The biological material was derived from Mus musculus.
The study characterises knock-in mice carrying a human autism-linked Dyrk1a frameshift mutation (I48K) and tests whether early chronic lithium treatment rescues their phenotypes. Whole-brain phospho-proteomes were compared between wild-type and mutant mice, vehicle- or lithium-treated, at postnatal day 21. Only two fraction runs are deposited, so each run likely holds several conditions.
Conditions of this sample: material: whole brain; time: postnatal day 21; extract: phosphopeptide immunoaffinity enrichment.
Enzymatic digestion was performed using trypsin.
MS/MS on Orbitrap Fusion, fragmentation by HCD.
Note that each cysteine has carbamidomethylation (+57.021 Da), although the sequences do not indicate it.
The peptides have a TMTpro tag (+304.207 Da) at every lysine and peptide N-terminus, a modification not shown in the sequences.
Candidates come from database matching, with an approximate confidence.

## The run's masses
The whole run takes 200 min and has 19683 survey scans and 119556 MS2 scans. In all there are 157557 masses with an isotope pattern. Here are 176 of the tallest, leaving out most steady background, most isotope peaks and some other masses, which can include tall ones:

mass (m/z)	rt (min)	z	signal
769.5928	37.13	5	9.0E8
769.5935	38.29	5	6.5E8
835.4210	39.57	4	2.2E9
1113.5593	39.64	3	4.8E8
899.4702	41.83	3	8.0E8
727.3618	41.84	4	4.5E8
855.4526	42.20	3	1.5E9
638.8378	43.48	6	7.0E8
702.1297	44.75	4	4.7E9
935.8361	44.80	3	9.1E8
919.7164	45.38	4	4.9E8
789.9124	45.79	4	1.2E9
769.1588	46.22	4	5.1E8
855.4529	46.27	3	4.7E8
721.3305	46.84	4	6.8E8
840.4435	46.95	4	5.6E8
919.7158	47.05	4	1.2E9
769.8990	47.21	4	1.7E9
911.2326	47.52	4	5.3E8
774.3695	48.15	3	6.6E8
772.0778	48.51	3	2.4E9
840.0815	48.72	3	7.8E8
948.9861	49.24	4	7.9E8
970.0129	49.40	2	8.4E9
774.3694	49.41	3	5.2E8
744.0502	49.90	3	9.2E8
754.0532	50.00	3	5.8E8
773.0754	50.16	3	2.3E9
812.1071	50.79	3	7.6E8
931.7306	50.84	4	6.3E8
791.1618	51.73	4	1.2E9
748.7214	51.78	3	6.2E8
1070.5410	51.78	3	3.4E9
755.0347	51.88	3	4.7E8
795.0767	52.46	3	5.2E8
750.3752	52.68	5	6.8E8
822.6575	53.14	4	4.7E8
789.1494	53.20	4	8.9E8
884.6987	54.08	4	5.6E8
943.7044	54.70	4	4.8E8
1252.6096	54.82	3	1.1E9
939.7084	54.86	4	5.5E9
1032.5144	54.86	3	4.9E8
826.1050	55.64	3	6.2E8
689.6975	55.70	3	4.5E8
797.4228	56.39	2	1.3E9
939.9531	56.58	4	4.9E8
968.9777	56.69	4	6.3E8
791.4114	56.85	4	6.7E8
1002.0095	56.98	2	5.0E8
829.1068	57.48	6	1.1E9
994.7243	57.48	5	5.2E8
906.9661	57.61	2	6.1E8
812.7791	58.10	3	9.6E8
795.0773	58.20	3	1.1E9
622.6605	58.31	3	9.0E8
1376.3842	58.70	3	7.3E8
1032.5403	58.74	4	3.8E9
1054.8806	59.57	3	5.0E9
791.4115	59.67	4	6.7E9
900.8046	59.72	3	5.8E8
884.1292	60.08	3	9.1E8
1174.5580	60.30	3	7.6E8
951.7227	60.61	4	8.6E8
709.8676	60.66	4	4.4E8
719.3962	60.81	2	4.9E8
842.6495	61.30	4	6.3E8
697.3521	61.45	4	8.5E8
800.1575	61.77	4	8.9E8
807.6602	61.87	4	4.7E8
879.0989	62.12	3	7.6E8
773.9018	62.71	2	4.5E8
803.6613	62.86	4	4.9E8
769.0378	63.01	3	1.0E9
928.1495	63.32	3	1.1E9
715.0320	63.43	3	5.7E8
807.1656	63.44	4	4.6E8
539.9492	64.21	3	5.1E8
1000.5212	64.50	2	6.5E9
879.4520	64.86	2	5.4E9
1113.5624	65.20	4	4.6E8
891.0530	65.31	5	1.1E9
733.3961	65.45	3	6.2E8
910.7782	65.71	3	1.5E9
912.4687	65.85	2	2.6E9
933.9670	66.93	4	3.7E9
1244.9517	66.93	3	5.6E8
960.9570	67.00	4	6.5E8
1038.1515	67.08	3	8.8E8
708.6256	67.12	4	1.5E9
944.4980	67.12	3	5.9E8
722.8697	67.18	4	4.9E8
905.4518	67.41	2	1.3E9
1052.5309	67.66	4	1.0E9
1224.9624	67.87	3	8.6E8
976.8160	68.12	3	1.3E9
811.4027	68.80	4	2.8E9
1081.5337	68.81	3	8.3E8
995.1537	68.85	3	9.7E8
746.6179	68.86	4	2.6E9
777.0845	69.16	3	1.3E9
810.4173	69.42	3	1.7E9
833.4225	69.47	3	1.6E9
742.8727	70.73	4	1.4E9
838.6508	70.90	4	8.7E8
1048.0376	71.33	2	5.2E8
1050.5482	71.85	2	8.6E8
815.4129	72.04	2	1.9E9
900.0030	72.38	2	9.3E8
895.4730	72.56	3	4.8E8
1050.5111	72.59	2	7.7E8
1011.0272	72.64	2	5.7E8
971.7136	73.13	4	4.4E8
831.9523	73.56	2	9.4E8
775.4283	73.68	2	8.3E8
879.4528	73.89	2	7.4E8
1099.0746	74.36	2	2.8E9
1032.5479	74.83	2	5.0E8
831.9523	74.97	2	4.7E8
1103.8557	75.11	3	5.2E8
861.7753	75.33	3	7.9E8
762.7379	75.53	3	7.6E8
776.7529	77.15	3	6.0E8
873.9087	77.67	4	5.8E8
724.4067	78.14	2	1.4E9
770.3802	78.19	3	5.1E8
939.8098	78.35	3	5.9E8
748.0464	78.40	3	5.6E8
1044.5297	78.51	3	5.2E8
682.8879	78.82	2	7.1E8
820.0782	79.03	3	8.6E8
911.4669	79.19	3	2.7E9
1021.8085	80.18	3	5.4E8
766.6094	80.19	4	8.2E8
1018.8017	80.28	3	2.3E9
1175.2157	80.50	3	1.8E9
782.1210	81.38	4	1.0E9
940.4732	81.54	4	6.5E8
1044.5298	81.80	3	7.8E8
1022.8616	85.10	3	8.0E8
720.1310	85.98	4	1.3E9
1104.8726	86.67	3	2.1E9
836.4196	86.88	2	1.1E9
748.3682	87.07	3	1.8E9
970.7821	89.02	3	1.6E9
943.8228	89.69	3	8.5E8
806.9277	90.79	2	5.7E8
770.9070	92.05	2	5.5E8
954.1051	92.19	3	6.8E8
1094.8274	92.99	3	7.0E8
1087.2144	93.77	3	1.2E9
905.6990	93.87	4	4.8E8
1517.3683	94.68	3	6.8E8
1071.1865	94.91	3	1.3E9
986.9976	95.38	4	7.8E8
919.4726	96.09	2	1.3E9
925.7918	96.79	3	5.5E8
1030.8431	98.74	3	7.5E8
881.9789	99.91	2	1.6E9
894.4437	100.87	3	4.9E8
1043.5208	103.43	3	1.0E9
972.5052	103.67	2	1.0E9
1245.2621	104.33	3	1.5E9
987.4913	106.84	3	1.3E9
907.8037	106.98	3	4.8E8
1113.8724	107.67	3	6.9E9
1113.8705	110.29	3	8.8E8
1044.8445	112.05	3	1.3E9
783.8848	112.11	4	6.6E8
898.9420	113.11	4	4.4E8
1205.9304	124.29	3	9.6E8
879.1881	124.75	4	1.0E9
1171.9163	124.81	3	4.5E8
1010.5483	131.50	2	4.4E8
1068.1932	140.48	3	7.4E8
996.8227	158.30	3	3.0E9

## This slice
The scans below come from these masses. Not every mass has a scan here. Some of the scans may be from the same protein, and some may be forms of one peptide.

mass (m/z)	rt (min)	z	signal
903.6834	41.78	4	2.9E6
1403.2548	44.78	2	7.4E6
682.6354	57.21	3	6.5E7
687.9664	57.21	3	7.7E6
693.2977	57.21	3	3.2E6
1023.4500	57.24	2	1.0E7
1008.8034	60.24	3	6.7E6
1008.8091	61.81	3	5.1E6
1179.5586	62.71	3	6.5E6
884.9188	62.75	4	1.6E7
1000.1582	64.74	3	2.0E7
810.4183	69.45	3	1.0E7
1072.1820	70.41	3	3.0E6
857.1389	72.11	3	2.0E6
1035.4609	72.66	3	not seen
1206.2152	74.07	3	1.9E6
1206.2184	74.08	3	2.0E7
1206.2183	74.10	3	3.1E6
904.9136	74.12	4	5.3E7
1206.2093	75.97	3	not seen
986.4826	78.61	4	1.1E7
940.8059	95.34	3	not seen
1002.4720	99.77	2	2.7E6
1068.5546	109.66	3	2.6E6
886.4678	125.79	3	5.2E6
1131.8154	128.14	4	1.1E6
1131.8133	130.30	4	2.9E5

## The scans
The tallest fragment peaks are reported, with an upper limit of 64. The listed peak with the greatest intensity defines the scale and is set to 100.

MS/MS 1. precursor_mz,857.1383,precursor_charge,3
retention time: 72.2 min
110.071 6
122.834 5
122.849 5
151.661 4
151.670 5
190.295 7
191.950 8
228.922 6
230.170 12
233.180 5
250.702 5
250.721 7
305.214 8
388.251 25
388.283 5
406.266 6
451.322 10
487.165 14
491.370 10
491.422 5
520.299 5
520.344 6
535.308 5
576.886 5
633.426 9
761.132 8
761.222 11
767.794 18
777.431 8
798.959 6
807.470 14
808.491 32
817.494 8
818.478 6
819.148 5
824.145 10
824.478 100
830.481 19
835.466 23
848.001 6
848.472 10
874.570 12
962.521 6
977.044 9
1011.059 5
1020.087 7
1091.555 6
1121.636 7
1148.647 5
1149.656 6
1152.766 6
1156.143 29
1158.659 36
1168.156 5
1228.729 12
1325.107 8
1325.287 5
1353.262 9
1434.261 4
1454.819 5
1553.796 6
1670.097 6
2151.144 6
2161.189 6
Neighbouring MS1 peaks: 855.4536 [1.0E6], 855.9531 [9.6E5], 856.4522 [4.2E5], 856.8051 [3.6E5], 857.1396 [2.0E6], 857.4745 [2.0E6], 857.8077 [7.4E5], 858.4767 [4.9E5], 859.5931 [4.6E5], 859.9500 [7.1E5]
Annotation: 305.214 = whole tag | 406.266 = a1 | 451.322 = y1 | 520.344 = y2-H3PO4 | 535.308 = b2 | 576.886 = y5-H3PO4(2+) | 633.426 = y3-H3PO4 | 777.431 = b4 | 824.478 = precursor-H3PO4(3+) | 848.001 = y10-H3PO4(2+) | 962.521 = b6 | 1011.059 = b13-H3PO4(2+) | 1091.555 = b7 | 1152.766 = y5-H3PO4
Assignment: ETLEGQEEVSKLS[Phospho]K (confidence 0.95)
Source protein: Calmegin (Clgn, P52194)

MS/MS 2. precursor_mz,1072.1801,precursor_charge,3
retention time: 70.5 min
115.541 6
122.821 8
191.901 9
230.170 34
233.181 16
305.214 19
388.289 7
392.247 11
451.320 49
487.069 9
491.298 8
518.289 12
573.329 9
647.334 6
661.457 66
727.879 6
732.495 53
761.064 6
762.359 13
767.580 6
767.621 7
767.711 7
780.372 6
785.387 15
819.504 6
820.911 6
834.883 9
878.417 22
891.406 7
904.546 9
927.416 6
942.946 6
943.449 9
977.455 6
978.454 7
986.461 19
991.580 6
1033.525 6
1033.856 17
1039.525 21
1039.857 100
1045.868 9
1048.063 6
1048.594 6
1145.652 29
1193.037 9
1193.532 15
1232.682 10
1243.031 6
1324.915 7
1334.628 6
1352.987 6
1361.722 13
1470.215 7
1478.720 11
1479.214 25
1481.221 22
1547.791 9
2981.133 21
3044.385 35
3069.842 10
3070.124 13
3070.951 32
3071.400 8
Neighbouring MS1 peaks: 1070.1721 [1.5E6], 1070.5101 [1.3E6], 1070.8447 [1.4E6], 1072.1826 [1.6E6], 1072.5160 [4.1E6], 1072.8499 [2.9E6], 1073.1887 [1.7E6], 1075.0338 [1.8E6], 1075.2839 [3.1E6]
Annotation: 305.214 = whole tag | 392.247 = b1 | 451.320 = y1 | 518.289 = b3-H3PO4 | 573.329 = y9(2+) | 647.334 = b4-H3PO4 | 661.457 = y3 | 727.879 = b8-H3PO4(2+) | 732.495 = y4 | 762.359 = b5-H3PO4 | 785.387 = b9-H3PO4(2+) | 820.911 = b10-H3PO4(2+) | 878.417 = b11-H3PO4(2+) | 891.406 = b6-H3PO4 | 904.546 = y6 | 927.416 = b11(2+) | 942.946 = b12-H3PO4(2+) | 943.449 = b12-H3PO4(2+)+i | 986.461 = b13-H3PO4(2+) | 991.580 = y7 | 1039.525 = precursor-H3PO4(3+) | 1048.063 = y15(2+) | 1048.594 = y8 | 1145.652 = y9 | 1193.037 = b18-H3PO4(2+) | 1193.532 = b18-H3PO4(2+)+i | 1232.682 = y10 | 1361.722 = y11 | 1547.791 = y13
Assignment: SGS[Phospho]EDEMKDADESPGSGDAPLK (confidence 0.90) or S[Phospho]GSEDEMKDADESPGSGDAPLK (confidence 0.05)
Source protein: Calmegin (Clgn, P52194)

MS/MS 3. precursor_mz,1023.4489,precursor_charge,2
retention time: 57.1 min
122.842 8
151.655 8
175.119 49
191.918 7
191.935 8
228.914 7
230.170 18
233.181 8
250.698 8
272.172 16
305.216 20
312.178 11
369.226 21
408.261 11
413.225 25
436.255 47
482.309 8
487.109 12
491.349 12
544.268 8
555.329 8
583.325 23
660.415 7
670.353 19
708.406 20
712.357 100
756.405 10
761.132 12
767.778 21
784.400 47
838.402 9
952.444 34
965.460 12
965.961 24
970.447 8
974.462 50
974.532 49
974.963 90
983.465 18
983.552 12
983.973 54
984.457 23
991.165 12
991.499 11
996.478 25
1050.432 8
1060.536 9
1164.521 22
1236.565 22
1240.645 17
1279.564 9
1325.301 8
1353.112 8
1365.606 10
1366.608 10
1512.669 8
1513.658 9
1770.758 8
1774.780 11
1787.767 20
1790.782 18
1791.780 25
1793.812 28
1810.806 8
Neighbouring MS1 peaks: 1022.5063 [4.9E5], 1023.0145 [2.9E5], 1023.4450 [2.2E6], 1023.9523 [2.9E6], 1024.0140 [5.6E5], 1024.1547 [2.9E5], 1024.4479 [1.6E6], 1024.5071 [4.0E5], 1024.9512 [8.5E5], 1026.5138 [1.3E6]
Annotation: 175.119 = y1 | 305.216 = whole tag | 312.178 = y2 | 408.261 = a1 | 413.225 = y3 | 436.255 = b1 | 544.268 = y4 | 555.329 = a2 | 583.325 = b2 | 670.353 = b3 | 712.357 = y6 | 756.405 = a4 | 784.400 = b4 | 838.402 = y8-H3PO4 | 952.444 = y9-H3PO4 | 974.462 = precursor-H3PO4(2+) | 974.963 = precursor-H3PO4(2+)+i | 996.478 = b6 | 1164.521 = y11-H3PO4 | 1236.565 = b9-H3PO4 | 1365.606 = y13-H3PO4 | 1366.608 = y13-H3PO4+i | 1512.669 = y14-H3PO4
Assignment: MFSNPDNGS[Phospho]PAMTHR (confidence 0.99)
Source protein: Electrogenic sodium bicarbonate cotransporter 1 (Slc4a4, O88343)

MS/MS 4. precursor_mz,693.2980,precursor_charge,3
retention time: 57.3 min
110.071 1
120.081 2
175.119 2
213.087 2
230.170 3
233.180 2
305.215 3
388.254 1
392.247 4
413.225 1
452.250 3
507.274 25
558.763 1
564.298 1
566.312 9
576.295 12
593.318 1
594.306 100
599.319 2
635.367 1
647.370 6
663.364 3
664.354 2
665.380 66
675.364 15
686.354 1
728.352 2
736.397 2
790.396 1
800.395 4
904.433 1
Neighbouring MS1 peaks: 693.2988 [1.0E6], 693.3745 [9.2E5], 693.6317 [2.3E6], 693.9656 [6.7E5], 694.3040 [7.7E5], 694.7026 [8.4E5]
Annotation: 110.071 = Imm-H | 120.081 = Imm-F | 175.119 = y1 | 305.215 = whole tag | 413.225 = y3 | 452.250 = b1 | 599.319 = b2 | 664.354 = y6-CH4SO | 686.354 = b3 | 728.352 = y6 | 736.397 = b4-CH4SO | 800.395 = b4
Assignment: M[Oxidation]FSNPDNGS[Phospho]PAM[Oxidation]THR (confidence 0.90)
Source protein: Electrogenic sodium bicarbonate cotransporter 1 (Slc4a4, O88343)

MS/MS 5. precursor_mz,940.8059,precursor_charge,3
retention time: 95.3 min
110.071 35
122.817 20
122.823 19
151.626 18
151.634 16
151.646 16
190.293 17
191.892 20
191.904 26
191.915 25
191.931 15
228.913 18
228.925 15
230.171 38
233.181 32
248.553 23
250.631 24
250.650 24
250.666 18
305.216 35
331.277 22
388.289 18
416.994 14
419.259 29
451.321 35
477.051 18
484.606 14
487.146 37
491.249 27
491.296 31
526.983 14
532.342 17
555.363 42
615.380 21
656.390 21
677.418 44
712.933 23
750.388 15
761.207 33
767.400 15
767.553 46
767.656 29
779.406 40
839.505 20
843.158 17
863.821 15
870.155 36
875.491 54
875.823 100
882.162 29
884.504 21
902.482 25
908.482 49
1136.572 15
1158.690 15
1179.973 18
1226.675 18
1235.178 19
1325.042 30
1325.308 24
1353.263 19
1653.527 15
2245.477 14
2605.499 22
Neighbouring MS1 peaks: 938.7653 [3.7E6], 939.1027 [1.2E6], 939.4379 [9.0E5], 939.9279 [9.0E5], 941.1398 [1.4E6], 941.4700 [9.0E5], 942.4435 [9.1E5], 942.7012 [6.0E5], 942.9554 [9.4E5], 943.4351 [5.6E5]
Annotation: 305.216 = whole tag | 419.259 = b1 | 451.321 = y1 | 532.342 = b2 | 555.363 = y4(2+) | 615.380 = b3-H3PO4 | 656.390 = y6(2+) | 677.418 = y3 | 712.933 = y7(2+) | 875.491 = y10-NH3(2+) | 1136.572 = b15-H3PO4(2+)
Assignment: NLT[Phospho]SSS[Phospho]LNDISDKPEK (confidence 0.20) or NLT[Phospho]SS[Phospho]SLNDISDKPEK (confidence 0.20) or NLT[Phospho]S[Phospho]SSLNDISDKPEK (confidence 0.20) or NLTS[Phospho]S[Phospho]SLNDISDKPEK (confidence 0.15)
Source protein: Electrogenic sodium bicarbonate cotransporter 1 (Slc4a4, O88343), if the peptide is right

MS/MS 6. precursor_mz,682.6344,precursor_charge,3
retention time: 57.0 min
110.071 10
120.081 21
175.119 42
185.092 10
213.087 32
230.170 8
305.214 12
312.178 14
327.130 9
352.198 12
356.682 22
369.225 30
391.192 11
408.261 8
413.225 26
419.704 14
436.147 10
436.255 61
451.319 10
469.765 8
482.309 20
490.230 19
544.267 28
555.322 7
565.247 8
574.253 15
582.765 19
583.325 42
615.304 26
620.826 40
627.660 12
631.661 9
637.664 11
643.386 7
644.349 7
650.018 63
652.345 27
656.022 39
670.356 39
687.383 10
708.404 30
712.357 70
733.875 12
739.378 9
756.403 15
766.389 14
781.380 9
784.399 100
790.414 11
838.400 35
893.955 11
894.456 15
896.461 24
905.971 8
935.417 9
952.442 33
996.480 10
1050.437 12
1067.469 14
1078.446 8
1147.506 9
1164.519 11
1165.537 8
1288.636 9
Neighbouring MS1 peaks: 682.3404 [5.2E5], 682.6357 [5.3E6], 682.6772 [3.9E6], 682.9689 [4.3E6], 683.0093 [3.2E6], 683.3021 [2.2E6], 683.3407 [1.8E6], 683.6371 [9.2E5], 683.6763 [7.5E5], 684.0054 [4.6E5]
The same neutral mass as scan 3, at another charge and at about the same time. Recurring here: scan 3's b3, b4, b6, y1, y2, y3, y4 and y6.
Annotation: 110.071 = Imm-H | 120.081 = Imm-F | 175.119 = y1 | 185.092 = internal-PD-CO | 213.087 = internal-PD | 305.214 = whole tag | 312.178 = y2 | 327.130 = internal-NPD | 356.682 = y6(2+) | 391.192 = y7-H3PO4(2+) | 408.261 = a1 | 413.225 = y3 | 419.704 = y8-H3PO4(2+) | 436.255 = b1 | 544.267 = y4 | 582.765 = y11-H3PO4(2+) | 583.325 = b2 | 615.304 = y5 | 652.345 = b3-H2O | 670.356 = b3 | 712.357 = y6 | 756.403 = a4 | 766.389 = b4-H2O | 781.380 = y7-H3PO4 | 784.399 = b4 | 838.400 = y8-H3PO4 | 952.442 = y9-H3PO4 | 996.480 = b6 | 1067.469 = y10-H3PO4 | 1164.519 = y11-H3PO4
Assignment: MFSNPDNGS[Phospho]PAMTHR (confidence 0.99)
Source protein: Electrogenic sodium bicarbonate cotransporter 1 (Slc4a4, O88343)

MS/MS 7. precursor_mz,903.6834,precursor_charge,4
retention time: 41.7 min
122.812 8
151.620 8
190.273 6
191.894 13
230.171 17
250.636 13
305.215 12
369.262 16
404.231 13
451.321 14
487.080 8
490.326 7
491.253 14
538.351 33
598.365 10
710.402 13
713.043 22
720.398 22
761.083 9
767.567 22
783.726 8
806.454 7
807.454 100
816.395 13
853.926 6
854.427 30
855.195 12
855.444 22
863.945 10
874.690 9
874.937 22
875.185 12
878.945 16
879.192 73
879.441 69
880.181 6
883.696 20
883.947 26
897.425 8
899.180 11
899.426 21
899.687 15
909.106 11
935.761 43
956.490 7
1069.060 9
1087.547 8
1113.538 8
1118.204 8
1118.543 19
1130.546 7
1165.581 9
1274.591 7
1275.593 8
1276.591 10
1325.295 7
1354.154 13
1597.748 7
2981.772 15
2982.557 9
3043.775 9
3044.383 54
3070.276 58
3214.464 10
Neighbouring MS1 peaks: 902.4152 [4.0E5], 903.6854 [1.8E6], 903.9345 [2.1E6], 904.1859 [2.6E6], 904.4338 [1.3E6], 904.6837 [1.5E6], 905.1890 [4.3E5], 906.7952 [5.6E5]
Annotation: 305.215 = whole tag | 369.262 = b1(2+) | 404.231 = y5(2+) | 451.321 = y1 | 490.326 = b3(2+) | 538.351 = y2 | 598.365 = b5(2+) | 710.402 = y4 | 720.398 = b7(2+) | 807.454 = y5 | 816.395 = b15(3+) | 879.192 = precursor-H3PO4(4+) | 879.441 = precursor-H3PO4(4+)+i | 897.425 = b17(3+) | 899.180 = precursor-H2O(4+) | 899.426 = precursor-NH3(4+) | 935.761 = b18(3+) | 956.490 = b11(2+) | 1069.060 = b13-H3PO4(2+) | 1354.154 = b18-H3PO4(2+)
Assignment: KIESEEDTNQERS[Phospho]PDNEDPGDSK (confidence 0.95)
Source protein: Golgi phosphoprotein 3-like (Golph3l, Q8R088)

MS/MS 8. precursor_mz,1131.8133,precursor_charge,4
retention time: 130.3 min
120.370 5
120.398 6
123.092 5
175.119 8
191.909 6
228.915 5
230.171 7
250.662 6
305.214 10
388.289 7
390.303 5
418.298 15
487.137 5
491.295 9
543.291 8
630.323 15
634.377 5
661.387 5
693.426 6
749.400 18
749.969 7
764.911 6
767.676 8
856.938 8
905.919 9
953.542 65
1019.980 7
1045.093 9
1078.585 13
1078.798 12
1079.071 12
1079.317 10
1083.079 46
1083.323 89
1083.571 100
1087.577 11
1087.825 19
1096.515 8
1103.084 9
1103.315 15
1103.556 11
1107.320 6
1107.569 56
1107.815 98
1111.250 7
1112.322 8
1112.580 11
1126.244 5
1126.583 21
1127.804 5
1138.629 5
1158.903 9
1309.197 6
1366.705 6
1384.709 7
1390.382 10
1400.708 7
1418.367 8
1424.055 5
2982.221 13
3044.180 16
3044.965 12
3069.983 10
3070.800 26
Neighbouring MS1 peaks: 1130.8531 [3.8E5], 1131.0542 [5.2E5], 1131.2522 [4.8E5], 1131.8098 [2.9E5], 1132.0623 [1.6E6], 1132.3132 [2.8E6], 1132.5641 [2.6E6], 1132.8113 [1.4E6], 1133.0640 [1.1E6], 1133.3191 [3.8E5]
Annotation: 175.119 = y1 | 305.214 = whole tag | 390.303 = a1 | 418.298 = b1 | 543.291 = y5 | 630.323 = y6 | 634.377 = b3 | 693.426 = y10(2+) | 749.969 = y11(2+) | 953.542 = y9 | 1045.093 = y17(2+) | 1107.320 = precursor-H3PO4(4+) | 1309.197 = y22(2+) | 1366.705 = y23(2+)
Assignment: ISENY[Phospho]S[Phospho]DKSDVENADESSSSILKPLISPAAER (confidence 0.30) or ISENY[Phospho]SDKS[Phospho]DVENADESSSSILKPLISPAAER (confidence 0.25) or ISENYS[Phospho]DKS[Phospho]DVENADESSSSILKPLISPAAER (confidence 0.20)
Source protein: Electrogenic sodium bicarbonate cotransporter 1 (Slc4a4, O88343), if the peptide is right

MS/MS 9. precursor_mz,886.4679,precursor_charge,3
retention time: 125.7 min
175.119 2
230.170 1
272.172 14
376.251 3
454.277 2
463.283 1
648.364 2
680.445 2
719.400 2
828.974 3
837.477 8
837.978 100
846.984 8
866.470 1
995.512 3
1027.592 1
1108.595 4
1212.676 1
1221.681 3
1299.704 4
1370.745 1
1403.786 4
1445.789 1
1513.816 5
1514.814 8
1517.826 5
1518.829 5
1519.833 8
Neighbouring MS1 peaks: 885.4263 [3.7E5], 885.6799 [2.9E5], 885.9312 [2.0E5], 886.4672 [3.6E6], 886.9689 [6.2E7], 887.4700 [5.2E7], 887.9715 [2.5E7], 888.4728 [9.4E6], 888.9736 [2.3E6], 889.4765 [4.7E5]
Annotation: 175.119 = y1 | 272.172 = y2 | 376.251 = b1 | 463.283 = b2 | 995.512 = b6-H2O | 1108.595 = b7-H2O | 1513.816 = y14-H2O | 1514.814 = y14-H2O+i
Assignment: ASCFSRLEGPGLRDHTLSPPR (confidence 0.60)
Source protein: Tastin (Troap, B7ZNG4), if the peptide is right

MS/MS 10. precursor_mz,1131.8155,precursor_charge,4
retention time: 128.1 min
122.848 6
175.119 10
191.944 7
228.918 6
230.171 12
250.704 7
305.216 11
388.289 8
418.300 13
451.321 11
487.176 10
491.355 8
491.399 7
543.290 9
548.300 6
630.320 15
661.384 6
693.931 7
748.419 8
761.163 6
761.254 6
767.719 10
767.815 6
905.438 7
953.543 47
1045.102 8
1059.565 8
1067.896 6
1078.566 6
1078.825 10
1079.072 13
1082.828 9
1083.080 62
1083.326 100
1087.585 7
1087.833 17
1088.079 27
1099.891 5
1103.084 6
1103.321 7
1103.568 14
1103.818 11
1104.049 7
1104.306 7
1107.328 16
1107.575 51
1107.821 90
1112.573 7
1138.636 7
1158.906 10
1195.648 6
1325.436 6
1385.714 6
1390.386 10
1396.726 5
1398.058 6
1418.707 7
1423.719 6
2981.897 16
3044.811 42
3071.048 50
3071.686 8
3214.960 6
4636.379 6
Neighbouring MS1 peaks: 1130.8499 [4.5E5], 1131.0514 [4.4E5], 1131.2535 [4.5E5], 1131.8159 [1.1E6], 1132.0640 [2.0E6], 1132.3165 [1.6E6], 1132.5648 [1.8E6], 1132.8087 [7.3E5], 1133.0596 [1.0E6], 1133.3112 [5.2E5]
Annotation: 175.119 = y1 | 305.216 = whole tag | 418.300 = b1 | 543.290 = y5 | 630.320 = y6 | 748.419 = b4 | 905.438 = b10-H3PO4(2+) | 953.543 = y9 | 1045.102 = y17(2+) | 1107.328 = precursor-H3PO4(4+) | 1107.575 = precursor-H3PO4(4+)+i | 1107.821 = precursor-H3PO4(4+)+2i
Assignment: ISENY[Phospho]S[Phospho]DKSDVENADESSSSILKPLISPAAER (confidence 0.40) or ISENYS[Phospho]DKS[Phospho]DVENADESSSSILKPLISPAAER (confidence 0.20) or ISENY[Phospho]SDKS[Phospho]DVENADESSSSILKPLISPAAER (confidence 0.20)
Source protein: Electrogenic sodium bicarbonate cotransporter 1 (Slc4a4, O88343)

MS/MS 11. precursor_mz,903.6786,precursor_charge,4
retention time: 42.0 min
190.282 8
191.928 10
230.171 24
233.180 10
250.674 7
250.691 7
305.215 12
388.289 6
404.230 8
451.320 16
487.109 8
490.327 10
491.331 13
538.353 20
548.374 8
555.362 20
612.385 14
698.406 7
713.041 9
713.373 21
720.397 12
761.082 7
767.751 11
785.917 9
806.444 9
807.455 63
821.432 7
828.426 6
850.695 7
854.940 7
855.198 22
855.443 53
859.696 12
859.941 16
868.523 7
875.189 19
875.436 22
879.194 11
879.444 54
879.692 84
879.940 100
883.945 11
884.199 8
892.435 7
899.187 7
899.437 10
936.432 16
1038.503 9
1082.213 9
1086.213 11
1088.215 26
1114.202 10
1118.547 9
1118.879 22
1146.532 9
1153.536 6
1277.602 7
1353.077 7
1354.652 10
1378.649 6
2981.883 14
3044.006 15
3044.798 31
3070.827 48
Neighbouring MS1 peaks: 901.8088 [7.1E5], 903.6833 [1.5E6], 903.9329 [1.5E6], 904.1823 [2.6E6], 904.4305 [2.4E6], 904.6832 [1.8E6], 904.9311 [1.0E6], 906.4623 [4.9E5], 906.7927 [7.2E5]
The same precursor as scan 7 and at about the same time. Shared peaks include that scan's b3(2+), b7(2+), y1, y2, y5 and y5(2+).
Annotation: 305.215 = whole tag | 404.230 = y5(2+) | 451.320 = y1 | 490.327 = b3(2+) | 538.353 = y2 | 720.397 = b7(2+) | 807.455 = y5 | 879.194 = precursor-H3PO4(4+) | 899.187 = precursor-H2O(4+) | 899.437 = precursor-NH3(4+)
Assignment: KIESEEDTNQERS[Phospho]PDNEDPGDSK (confidence 0.50) or KIESEEDT[Phospho]NQERSPDNEDPGDSK (confidence 0.10)
Source protein: Golgi phosphoprotein 3-like (Golph3l, Q8R088), if the peptide is right

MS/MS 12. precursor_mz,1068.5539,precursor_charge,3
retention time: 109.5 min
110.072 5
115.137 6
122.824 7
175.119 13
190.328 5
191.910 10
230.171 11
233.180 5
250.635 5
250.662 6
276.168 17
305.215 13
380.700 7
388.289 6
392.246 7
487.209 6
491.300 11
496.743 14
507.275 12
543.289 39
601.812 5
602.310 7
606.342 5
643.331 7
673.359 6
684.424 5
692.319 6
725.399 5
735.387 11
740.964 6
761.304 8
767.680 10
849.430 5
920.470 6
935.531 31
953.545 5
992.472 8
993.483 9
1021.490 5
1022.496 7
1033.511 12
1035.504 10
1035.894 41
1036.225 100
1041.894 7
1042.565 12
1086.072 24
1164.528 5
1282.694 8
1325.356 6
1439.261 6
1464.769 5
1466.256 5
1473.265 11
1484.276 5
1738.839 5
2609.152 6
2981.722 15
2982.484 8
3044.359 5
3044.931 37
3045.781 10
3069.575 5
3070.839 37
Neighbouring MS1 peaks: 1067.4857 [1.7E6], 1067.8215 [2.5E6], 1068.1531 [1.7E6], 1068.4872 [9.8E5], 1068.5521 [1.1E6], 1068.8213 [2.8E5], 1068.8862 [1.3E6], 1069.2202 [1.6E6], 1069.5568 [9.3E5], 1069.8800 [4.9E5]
Annotation: 175.119 = y1 | 305.215 = whole tag | 392.246 = b1 | 507.275 = b2 | 543.289 = y5 | 606.342 = b3 | 684.424 = y10-H3PO4(2+) | 725.399 = y7-H3PO4 | 735.387 = b4 | 740.964 = y11-H3PO4(2+) | 849.430 = b5 | 920.470 = b6 | 935.531 = y9-H3PO4 | 1033.511 = y9 | 1035.504 = b7 | 1035.894 = precursor-H3PO4(3+) | 1036.225 = precursor-H3PO4(3+)+i | 1086.072 = b15(2+) | 1164.528 = b8 | 1738.839 = b14
Assignment: SDVENADESSSSILKPLIS[Phospho]PAAER (confidence 0.99)
Source protein: Electrogenic sodium bicarbonate cotransporter 1 (Slc4a4, O88343)

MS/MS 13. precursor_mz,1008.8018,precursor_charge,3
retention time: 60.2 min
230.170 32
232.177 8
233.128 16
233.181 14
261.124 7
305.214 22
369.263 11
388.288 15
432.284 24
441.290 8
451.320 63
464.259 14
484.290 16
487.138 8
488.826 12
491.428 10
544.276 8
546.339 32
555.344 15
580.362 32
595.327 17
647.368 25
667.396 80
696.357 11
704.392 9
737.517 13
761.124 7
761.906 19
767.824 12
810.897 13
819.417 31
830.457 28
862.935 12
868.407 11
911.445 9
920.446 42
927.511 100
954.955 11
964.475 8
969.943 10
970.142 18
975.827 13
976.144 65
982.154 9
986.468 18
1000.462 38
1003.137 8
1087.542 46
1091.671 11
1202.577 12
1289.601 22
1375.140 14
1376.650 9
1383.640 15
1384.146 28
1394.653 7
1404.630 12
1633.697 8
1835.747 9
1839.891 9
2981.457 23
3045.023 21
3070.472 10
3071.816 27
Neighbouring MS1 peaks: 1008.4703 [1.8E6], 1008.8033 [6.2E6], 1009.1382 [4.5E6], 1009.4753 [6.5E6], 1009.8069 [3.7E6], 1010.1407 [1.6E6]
Annotation: 233.128 = internal-PY-CO | 261.124 = internal-PY | 305.214 = whole tag | 369.263 = b1(2+) | 432.284 = b3-H3PO4(2+) | 451.320 = y1 | 464.259 = y5(2+) | 488.826 = b4-H3PO4(2+) | 544.276 = y6(2+) | 546.339 = b5-H3PO4(2+) | 580.362 = y2 | 595.327 = b5(2+) | 647.368 = b7-H3PO4(2+) | 667.396 = y3 | 696.357 = b7(2+) | 704.392 = b8-H3PO4(2+) | 737.517 = b1 | 761.906 = b9-H3PO4(2+) | 810.897 = b9(2+) | 819.417 = b10-H3PO4(2+) | 830.457 = y4 | 862.935 = b11-H3PO4(2+) | 868.407 = b10(2+) | 920.446 = b12-H3PO4(2+) | 927.511 = y5 | 976.144 = precursor-H3PO4(3+) | 1000.462 = b13-H3PO4(2+) | 1003.137 = precursor-NH3(3+) | 1087.542 = y6 | 1091.671 = b5-H3PO4 | 1202.577 = y7 | 1289.601 = y8 | 1404.630 = y9 | 1633.697 = y11 | 1835.747 = y13 | 1839.891 = b12-H3PO4
Assignment: KGS[Phospho]LDSDNDDSDCPYSEK (confidence 0.99)
Source protein: Electrogenic sodium bicarbonate cotransporter 1 (Slc4a4, O88343)

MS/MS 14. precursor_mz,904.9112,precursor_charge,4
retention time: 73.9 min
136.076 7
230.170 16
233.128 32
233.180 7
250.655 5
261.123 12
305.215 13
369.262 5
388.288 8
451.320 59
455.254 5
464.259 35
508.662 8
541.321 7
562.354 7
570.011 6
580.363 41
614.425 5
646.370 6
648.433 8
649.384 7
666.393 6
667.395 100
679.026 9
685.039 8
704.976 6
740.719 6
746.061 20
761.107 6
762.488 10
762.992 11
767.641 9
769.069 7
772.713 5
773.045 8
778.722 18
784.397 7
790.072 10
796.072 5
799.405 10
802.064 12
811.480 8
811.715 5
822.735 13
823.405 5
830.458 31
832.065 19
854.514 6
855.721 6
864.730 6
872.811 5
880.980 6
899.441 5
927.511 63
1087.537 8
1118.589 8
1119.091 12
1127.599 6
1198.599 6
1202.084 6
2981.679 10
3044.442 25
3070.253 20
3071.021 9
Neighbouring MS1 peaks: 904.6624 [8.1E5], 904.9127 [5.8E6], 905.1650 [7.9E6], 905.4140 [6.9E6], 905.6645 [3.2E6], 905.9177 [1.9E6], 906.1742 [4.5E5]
Relative to scan 13, this peptide measures about 592.23 Da heavier. The peaks in common include scan 13's b1(2+), y1, y2, y3, y4, y5, y5(2+) and y6.
Annotation: 136.076 = Imm-Y | 233.128 = internal-PY-CO | 261.123 = internal-PY | 305.215 = whole tag | 369.262 = b1(2+) | 451.320 = y1 | 455.254 = y5-H2O(2+) | 464.259 = y5(2+) | 541.321 = b6(3+) | 562.354 = y2-H2O | 580.363 = y2 | 648.433 = b4-H3PO4(2+) | 649.384 = y3-H2O | 667.395 = y3 | 704.976 = b5-H3PO4(2+) | 762.488 = b6-H3PO4(2+) | 762.992 = b6-H3PO4(2+)+i | 811.480 = b6(2+) | 830.458 = y4 | 927.511 = y5 | 1087.537 = y6
Assignment: KKGS[Phospho]LDS[Phospho]DNDDS[Phospho]DCPYSEK (confidence 0.95)
Source protein: Electrogenic sodium bicarbonate cotransporter 1 (Slc4a4, O88343)

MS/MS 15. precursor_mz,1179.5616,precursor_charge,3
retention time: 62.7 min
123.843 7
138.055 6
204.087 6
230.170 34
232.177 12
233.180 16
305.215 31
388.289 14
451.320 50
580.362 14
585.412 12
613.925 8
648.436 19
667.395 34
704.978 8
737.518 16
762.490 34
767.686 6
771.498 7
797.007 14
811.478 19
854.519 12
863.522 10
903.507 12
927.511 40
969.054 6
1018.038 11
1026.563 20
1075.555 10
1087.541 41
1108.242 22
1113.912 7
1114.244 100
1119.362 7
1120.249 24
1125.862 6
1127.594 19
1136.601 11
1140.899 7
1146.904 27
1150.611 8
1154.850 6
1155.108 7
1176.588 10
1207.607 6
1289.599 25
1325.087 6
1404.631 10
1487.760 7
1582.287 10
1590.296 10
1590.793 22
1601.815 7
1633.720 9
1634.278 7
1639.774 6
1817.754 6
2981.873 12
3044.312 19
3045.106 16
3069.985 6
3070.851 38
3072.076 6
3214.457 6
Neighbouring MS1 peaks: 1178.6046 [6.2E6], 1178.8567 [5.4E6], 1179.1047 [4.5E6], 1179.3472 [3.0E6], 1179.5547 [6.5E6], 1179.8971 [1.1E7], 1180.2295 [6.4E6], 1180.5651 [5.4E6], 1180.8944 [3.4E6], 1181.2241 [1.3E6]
Compared with scan 14, the neutral mass is about 79.95 Da lighter. Recurring here: that scan's b6(2+), y1, y2, y3, y5 and y6.
Annotation: 305.215 = whole tag | 451.320 = y1 | 580.362 = y2 | 585.412 = b2(2+) | 613.925 = b3(2+) | 648.436 = b4-H3PO4(2+) | 667.395 = y3 | 704.978 = b5-H3PO4(2+) | 737.518 = b1 | 762.490 = b6-H3PO4(2+) | 811.478 = b6(2+) | 903.507 = b8-H3PO4(2+) | 927.511 = y5 | 1018.038 = b10-H3PO4(2+) | 1075.555 = b11-H3PO4(2+) | 1087.541 = y6 | 1146.904 = precursor-H3PO4(3+) | 1176.588 = b13-H3PO4(2+) | 1289.599 = y8 | 1404.631 = y9 | 1817.754 = y13-H3PO4
Assignment: KKGS[Phospho]LDS[Phospho]DNDDSDCPYSEK (confidence 0.99)
Source protein: Electrogenic sodium bicarbonate cotransporter 1 (Slc4a4, O88343)

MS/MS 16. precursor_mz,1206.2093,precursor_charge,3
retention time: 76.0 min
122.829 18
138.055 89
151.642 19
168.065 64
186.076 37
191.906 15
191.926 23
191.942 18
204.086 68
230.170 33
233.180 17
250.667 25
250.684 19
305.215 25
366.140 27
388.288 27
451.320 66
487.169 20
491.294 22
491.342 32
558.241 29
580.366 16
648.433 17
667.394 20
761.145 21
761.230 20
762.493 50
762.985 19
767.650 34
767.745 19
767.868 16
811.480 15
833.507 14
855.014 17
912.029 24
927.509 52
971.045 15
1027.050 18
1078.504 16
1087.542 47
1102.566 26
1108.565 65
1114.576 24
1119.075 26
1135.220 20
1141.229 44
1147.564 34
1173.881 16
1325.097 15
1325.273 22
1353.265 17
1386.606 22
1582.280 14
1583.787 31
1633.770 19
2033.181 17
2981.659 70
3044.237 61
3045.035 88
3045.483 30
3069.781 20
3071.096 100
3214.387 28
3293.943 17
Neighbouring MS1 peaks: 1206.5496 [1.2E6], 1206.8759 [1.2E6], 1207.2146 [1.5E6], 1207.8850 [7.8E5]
Same neutral mass as scan 14, in a different charge state, but 2 min later. The peaks in common include scan 14's b6(2+), y1, y2, y3, y5 and y6.
Annotation: 305.215 = whole tag | 451.320 = y1 | 580.366 = y2 | 648.433 = b4-H3PO4(2+) | 667.394 = y3 | 762.493 = b6-H3PO4(2+) | 811.480 = b6(2+) | 927.509 = y5 | 1087.542 = y6 | 1386.606 = y9-H3PO4
Assignment: KKGS[Phospho]LDS[Phospho]DNDDS[Phospho]DCPYSEK (confidence 0.90)
Source protein: Electrogenic sodium bicarbonate cotransporter 1 (Slc4a4, O88343)

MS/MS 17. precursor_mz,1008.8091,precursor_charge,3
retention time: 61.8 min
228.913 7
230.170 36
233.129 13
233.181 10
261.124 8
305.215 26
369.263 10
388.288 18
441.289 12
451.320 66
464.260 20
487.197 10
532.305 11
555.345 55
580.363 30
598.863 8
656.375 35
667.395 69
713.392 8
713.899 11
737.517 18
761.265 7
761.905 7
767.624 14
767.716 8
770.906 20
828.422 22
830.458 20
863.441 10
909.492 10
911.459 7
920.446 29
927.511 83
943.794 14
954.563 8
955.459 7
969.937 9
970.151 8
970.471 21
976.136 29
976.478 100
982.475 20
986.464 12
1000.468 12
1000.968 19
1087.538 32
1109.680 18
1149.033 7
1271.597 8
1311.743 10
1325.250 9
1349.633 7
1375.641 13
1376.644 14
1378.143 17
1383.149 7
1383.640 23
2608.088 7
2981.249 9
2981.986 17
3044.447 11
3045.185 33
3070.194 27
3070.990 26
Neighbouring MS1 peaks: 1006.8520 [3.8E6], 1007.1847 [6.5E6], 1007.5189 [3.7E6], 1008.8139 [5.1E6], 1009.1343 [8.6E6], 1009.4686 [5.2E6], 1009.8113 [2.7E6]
The same precursor as scan 13, but 2 min later. A modification may sit on another residue here, which would move the fragments between the two sites. Recurring here: that scan's b1(2+), y1, y2, y3, y4, y5, y5(2+) and y6.
Annotation: 233.129 = internal-PY-CO | 261.124 = internal-PY | 305.215 = whole tag | 369.263 = b1(2+) | 441.289 = b3(2+) | 451.320 = y1 | 464.260 = y5(2+) | 555.345 = b5(2+) | 580.363 = y2 | 598.863 = b6(2+) | 656.375 = b7(2+) | 667.395 = y3 | 713.392 = b8(2+) | 713.899 = b8(2+)+i | 737.517 = b1 | 761.905 = b9-H2O(2+) | 770.906 = b9(2+) | 828.422 = b10(2+) | 830.458 = y4 | 920.446 = b12-H3PO4(2+) | 927.511 = y5 | 976.136 = precursor-H3PO4(3+) | 1000.468 = b13-H3PO4(2+) | 1000.968 = b13-H3PO4(2+)+i | 1087.538 = y6 | 1109.680 = b5 | 1271.597 = y8-H3PO4 | 1311.743 = b7
Assignment: KGSLDSDNDDS[Phospho]DCPYSEK (confidence 0.99)
Source protein: Electrogenic sodium bicarbonate cotransporter 1 (Slc4a4, O88343)

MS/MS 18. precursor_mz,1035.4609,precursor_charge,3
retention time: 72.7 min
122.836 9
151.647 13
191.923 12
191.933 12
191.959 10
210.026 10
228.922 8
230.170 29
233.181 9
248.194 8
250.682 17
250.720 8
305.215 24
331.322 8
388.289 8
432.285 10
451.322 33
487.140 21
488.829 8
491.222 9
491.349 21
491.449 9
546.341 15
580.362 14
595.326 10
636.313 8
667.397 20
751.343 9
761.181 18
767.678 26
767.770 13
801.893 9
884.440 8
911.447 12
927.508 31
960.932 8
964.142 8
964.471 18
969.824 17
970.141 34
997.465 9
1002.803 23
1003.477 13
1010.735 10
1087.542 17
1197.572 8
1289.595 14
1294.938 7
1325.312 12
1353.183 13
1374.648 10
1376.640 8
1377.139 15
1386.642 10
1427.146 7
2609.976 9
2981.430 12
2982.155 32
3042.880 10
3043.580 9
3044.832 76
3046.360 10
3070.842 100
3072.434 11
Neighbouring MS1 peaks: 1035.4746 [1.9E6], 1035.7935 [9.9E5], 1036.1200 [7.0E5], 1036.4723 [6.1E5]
Relative to scan 17, the neutral mass is about 79.96 Da heavier. Recurring here: scan 17's y1, y2, y3, y5 and y6. Shifted by that mass, divided by the ion's charge: scan 17's b5(2+) to 595.326.
Annotation: 305.215 = whole tag | 432.285 = b3-H3PO4(2+) | 451.322 = y1 | 488.829 = b4-H3PO4(2+) | 546.341 = b5-H3PO4(2+) | 580.362 = y2 | 595.326 = b5(2+) | 667.397 = y3 | 801.893 = b9-H3PO4(2+) | 927.508 = y5 | 1002.803 = precursor-H3PO4(3+) | 1087.542 = y6 | 1289.595 = y8
Assignment: KGS[Phospho]LDS[Phospho]DNDDSDCPYSEK (confidence 0.99)
Source protein: Electrogenic sodium bicarbonate cotransporter 1 (Slc4a4, O88343)

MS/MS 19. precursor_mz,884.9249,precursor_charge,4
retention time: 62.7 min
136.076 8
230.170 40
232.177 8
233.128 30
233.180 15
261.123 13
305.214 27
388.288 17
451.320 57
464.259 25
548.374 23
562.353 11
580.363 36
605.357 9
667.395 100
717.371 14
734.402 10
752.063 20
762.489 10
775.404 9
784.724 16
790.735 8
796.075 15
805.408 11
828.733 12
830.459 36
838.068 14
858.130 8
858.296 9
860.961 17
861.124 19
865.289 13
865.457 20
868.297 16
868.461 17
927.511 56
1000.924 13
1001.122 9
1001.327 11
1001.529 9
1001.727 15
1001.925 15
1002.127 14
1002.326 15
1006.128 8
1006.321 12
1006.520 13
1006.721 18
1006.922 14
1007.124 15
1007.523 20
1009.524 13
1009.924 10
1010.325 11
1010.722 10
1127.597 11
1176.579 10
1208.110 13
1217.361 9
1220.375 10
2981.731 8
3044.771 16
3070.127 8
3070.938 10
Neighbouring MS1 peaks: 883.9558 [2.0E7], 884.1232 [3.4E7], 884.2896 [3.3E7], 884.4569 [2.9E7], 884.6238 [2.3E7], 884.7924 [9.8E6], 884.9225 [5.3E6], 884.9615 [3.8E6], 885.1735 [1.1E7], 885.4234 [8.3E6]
Same neutral mass as scan 15, at another charge and at about the same time. Shared peaks include that scan's y1, y2, y3 and y5.
Annotation: 136.076 = Imm-Y | 305.214 = whole tag | 451.320 = y1 | 464.259 = y5(2+) | 562.353 = y2-H2O | 580.363 = y2 | 667.395 = y3 | 762.489 = b6-H3PO4(2+) | 830.459 = y4 | 927.511 = y5 | 1176.579 = b13-H3PO4(2+)
Assignment: KKGS[Phospho]LDS[Phospho]DNDDSDCPYSEK (confidence 0.80) or KKGS[Phospho]LDSDNDDS[Phospho]DCPYSEK (confidence 0.10)
Source protein: Electrogenic sodium bicarbonate cotransporter 1 (Slc4a4, O88343)

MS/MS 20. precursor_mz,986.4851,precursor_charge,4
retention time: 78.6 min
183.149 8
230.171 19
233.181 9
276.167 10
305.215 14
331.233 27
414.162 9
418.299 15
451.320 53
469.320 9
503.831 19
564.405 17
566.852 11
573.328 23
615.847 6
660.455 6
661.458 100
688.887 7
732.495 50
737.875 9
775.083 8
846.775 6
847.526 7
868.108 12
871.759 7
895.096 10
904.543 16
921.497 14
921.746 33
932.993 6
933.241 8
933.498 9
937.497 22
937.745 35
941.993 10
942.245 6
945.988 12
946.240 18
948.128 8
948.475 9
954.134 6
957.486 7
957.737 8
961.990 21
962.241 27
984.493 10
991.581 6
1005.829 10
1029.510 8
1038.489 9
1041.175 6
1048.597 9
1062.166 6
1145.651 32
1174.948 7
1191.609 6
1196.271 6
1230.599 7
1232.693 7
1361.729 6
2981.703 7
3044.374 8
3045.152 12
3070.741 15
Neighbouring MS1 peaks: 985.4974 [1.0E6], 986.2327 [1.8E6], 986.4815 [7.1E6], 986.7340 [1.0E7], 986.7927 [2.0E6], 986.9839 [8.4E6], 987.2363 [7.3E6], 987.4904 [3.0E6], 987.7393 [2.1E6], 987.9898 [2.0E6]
Compared with scan 2, the neutral mass is about 728.39 Da heavier. Shared peaks include scan 2's y4, y6, y7, y8, y9, y9(2+), y10 and y11.
Annotation: 305.215 = whole tag | 331.233 = y3(2+) | 414.162 = internal-PGSGD | 418.299 = b1 | 451.320 = y1 | 469.320 = b3(2+) | 503.831 = b4-H3PO4(2+) | 564.405 = y2 | 573.328 = y9(2+) | 615.847 = b6-H3PO4(2+) | 661.458 = y3 | 732.495 = y4 | 737.875 = b8-H3PO4(2+) | 847.526 = y5 | 904.543 = y6 | 961.990 = precursor-H3PO4(4+) | 962.241 = precursor-H3PO4(4+)+i | 991.581 = y7 | 1048.597 = y8 | 1145.651 = y9 | 1232.693 = y10 | 1361.729 = y11
Assignment: LSKS[Phospho]GS[Phospho]EDEM[Oxidation]KDADESPGSGDAPLK (confidence 0.90) or LS[Phospho]KSGS[Phospho]EDEM[Oxidation]KDADESPGSGDAPLK (confidence 0.05)
Source protein: Calmegin (Clgn, P52194)

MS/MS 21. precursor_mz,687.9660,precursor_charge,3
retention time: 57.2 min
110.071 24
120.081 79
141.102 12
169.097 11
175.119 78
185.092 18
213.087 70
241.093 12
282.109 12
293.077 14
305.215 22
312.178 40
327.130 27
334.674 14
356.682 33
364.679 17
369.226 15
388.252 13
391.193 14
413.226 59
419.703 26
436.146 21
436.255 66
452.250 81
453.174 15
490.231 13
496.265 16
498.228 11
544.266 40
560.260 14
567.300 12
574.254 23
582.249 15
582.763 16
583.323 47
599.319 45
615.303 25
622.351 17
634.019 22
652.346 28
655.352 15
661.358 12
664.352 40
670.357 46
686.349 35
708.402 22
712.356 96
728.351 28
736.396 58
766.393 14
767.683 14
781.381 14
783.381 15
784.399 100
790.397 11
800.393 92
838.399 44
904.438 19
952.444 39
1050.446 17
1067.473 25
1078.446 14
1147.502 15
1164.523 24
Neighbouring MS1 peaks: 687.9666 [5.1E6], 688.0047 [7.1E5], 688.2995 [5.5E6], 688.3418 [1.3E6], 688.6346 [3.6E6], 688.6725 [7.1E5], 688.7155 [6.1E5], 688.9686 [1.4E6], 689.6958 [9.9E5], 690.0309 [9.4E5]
Against scan 4, this peptide measures about 16.00 Da lighter. Recurring here: scan 4's b1, b2, b3, b4, y1 and y3. Shifted by that mass: that scan's y6 to 712.356.
Annotation: 110.071 = Imm-H | 120.081 = Imm-F | 141.102 = internal-PA-CO | 169.097 = internal-PA | 175.119 = y1 | 185.092 = internal-PD-CO | 213.087 = internal-PD | 305.215 = whole tag | 312.178 = y2 | 327.130 = internal-NPD | 356.682 = y6(2+) | 391.193 = y7-H3PO4(2+) | 413.226 = y3 | 419.703 = y8-H3PO4(2+) | 452.250 = b1 | 544.266 = y4 | 582.763 = y11-H3PO4(2+) | 599.319 = b2 | 615.303 = y5 | 622.351 = b3-CH4SO | 686.349 = b3 | 712.356 = y6 | 736.396 = b4-CH4SO | 781.381 = y7-H3PO4 | 800.393 = b4 | 838.399 = y8-H3PO4 | 952.444 = y9-H3PO4 | 1067.473 = y10-H3PO4 | 1164.523 = y11-H3PO4
Assignment: M[Oxidation]FSNPDNGS[Phospho]PAMTHR (confidence 0.99)
Source protein: Electrogenic sodium bicarbonate cotransporter 1 (Slc4a4, O88343)

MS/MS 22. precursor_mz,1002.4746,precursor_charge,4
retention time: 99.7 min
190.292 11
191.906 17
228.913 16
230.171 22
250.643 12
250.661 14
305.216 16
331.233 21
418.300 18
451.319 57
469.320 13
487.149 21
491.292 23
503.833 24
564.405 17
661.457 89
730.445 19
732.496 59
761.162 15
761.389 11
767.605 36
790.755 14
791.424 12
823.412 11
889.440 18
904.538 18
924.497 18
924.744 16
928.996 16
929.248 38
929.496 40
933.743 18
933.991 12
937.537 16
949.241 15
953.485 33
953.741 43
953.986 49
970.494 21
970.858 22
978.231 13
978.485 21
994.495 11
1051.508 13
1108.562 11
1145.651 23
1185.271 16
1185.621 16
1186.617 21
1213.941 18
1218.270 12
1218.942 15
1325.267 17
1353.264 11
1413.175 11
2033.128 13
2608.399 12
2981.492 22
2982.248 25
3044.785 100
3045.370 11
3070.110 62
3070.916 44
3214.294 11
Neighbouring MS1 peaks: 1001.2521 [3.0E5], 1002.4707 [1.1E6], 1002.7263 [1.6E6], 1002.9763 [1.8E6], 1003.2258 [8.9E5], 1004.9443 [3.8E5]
Compared with scan 20, the neutral mass is about 63.96 Da heavier. The peaks in common include scan 20's b3(2+), y1, y2, y3, y3(2+), y4, y6 and y9.
Annotation: 305.216 = whole tag | 331.233 = y3(2+) | 418.300 = b1 | 451.319 = y1 | 469.320 = b3(2+) | 503.833 = b4-H3PO4(2+) | 564.405 = y2 | 661.457 = y3 | 732.496 = y4 | 904.538 = y6 | 1145.651 = y9
Assignment: LSKS[Phospho]GS[Phospho]EDEMKDADES[Phospho]PGSGDAPLK (confidence 0.75) or LS[Phospho]KSGS[Phospho]EDEMKDADES[Phospho]PGSGDAPLK (confidence 0.05)
Source protein: Calmegin (Clgn, P52194), if the peptide is right

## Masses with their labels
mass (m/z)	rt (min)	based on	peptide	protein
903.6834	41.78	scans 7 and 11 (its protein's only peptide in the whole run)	KIESEEDTNQERS[Phospho]PDNEDPGDSK	Golph3l (rests on one peptide)
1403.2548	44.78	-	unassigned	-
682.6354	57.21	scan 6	MFSNPDNGS[Phospho]PAMTHR	Slc4a4
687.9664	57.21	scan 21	M[Oxidation]FSNPDNGS[Phospho]PAMTHR	Slc4a4
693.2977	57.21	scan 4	M[Oxidation]FSNPDNGS[Phospho]PAM[Oxidation]THR	Slc4a4
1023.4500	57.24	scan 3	MFSNPDNGS[Phospho]PAMTHR	Slc4a4
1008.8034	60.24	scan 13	KGS[Phospho]LDSDNDDSDCPYSEK	Slc4a4
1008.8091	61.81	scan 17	KGSLDSDNDDS[Phospho]DCPYSEK	Slc4a4
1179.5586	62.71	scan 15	KKGS[Phospho]LDS[Phospho]DNDDSDCPYSEK	Slc4a4
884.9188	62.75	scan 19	KKGS[Phospho]LDS[Phospho]DNDDSDCPYSEK (site uncertain)	Slc4a4
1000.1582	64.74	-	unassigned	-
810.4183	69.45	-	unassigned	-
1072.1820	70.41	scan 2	SGS[Phospho]EDEMKDADESPGSGDAPLK (site uncertain)	Clgn
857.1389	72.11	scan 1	ETLEGQEEVSKLS[Phospho]K	Clgn
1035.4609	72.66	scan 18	KGS[Phospho]LDS[Phospho]DNDDSDCPYSEK	Slc4a4
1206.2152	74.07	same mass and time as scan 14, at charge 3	KKGS[Phospho]LDS[Phospho]DNDDS[Phospho]DCPYSEK	Slc4a4
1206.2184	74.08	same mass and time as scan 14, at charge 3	KKGS[Phospho]LDS[Phospho]DNDDS[Phospho]DCPYSEK	Slc4a4
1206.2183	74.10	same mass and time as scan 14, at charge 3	KKGS[Phospho]LDS[Phospho]DNDDS[Phospho]DCPYSEK	Slc4a4
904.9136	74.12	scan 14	KKGS[Phospho]LDS[Phospho]DNDDS[Phospho]DCPYSEK	Slc4a4
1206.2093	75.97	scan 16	KKGS[Phospho]LDS[Phospho]DNDDS[Phospho]DCPYSEK	Slc4a4
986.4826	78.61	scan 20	LSKS[Phospho]GS[Phospho]EDEM[Oxidation]KDADESPGSGDAPLK (site uncertain)	Clgn
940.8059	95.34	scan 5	NLT[Phospho]SSS[Phospho]LNDISDKPEK (only a guess)	Slc4a4, if the peptide is right
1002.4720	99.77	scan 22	LSKS[Phospho]GS[Phospho]EDEMKDADES[Phospho]PGSGDAPLK (uncertain)	Clgn, if the peptide is right
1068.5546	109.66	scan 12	SDVENADESSSSILKPLIS[Phospho]PAAER	Slc4a4
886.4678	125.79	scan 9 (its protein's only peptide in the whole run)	ASCFSRLEGPGLRDHTLSPPR (uncertain)	Troap, if the peptide is right (rests on one peptide)
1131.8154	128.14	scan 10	ISENY[Phospho]S[Phospho]DKSDVENADESSSSILKPLISPAAER (site uncertain)	Slc4a4
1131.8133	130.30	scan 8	ISENY[Phospho]S[Phospho]DKSDVENADESSSSILKPLISPAAER (only a guess)	Slc4a4, if the peptide is right

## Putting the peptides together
- Scans 1, 2 and 20: 3 peptides of Calmegin (Clgn, P52194). These scans cover residues 566-601 of its 611 residues. Scan 22 may belong here too.
- Scans 3, 4, 6, 10, 12, 13, 14, 15, 16, 17, 18, 19 and 21: 5 peptides of Electrogenic sodium bicarbonate cotransporter 1 (Slc4a4, O88343). These scans cover residues 60-91, 237-251 and 1023-1041 of its 1079 residues. Scans 5 and 8 may belong here too.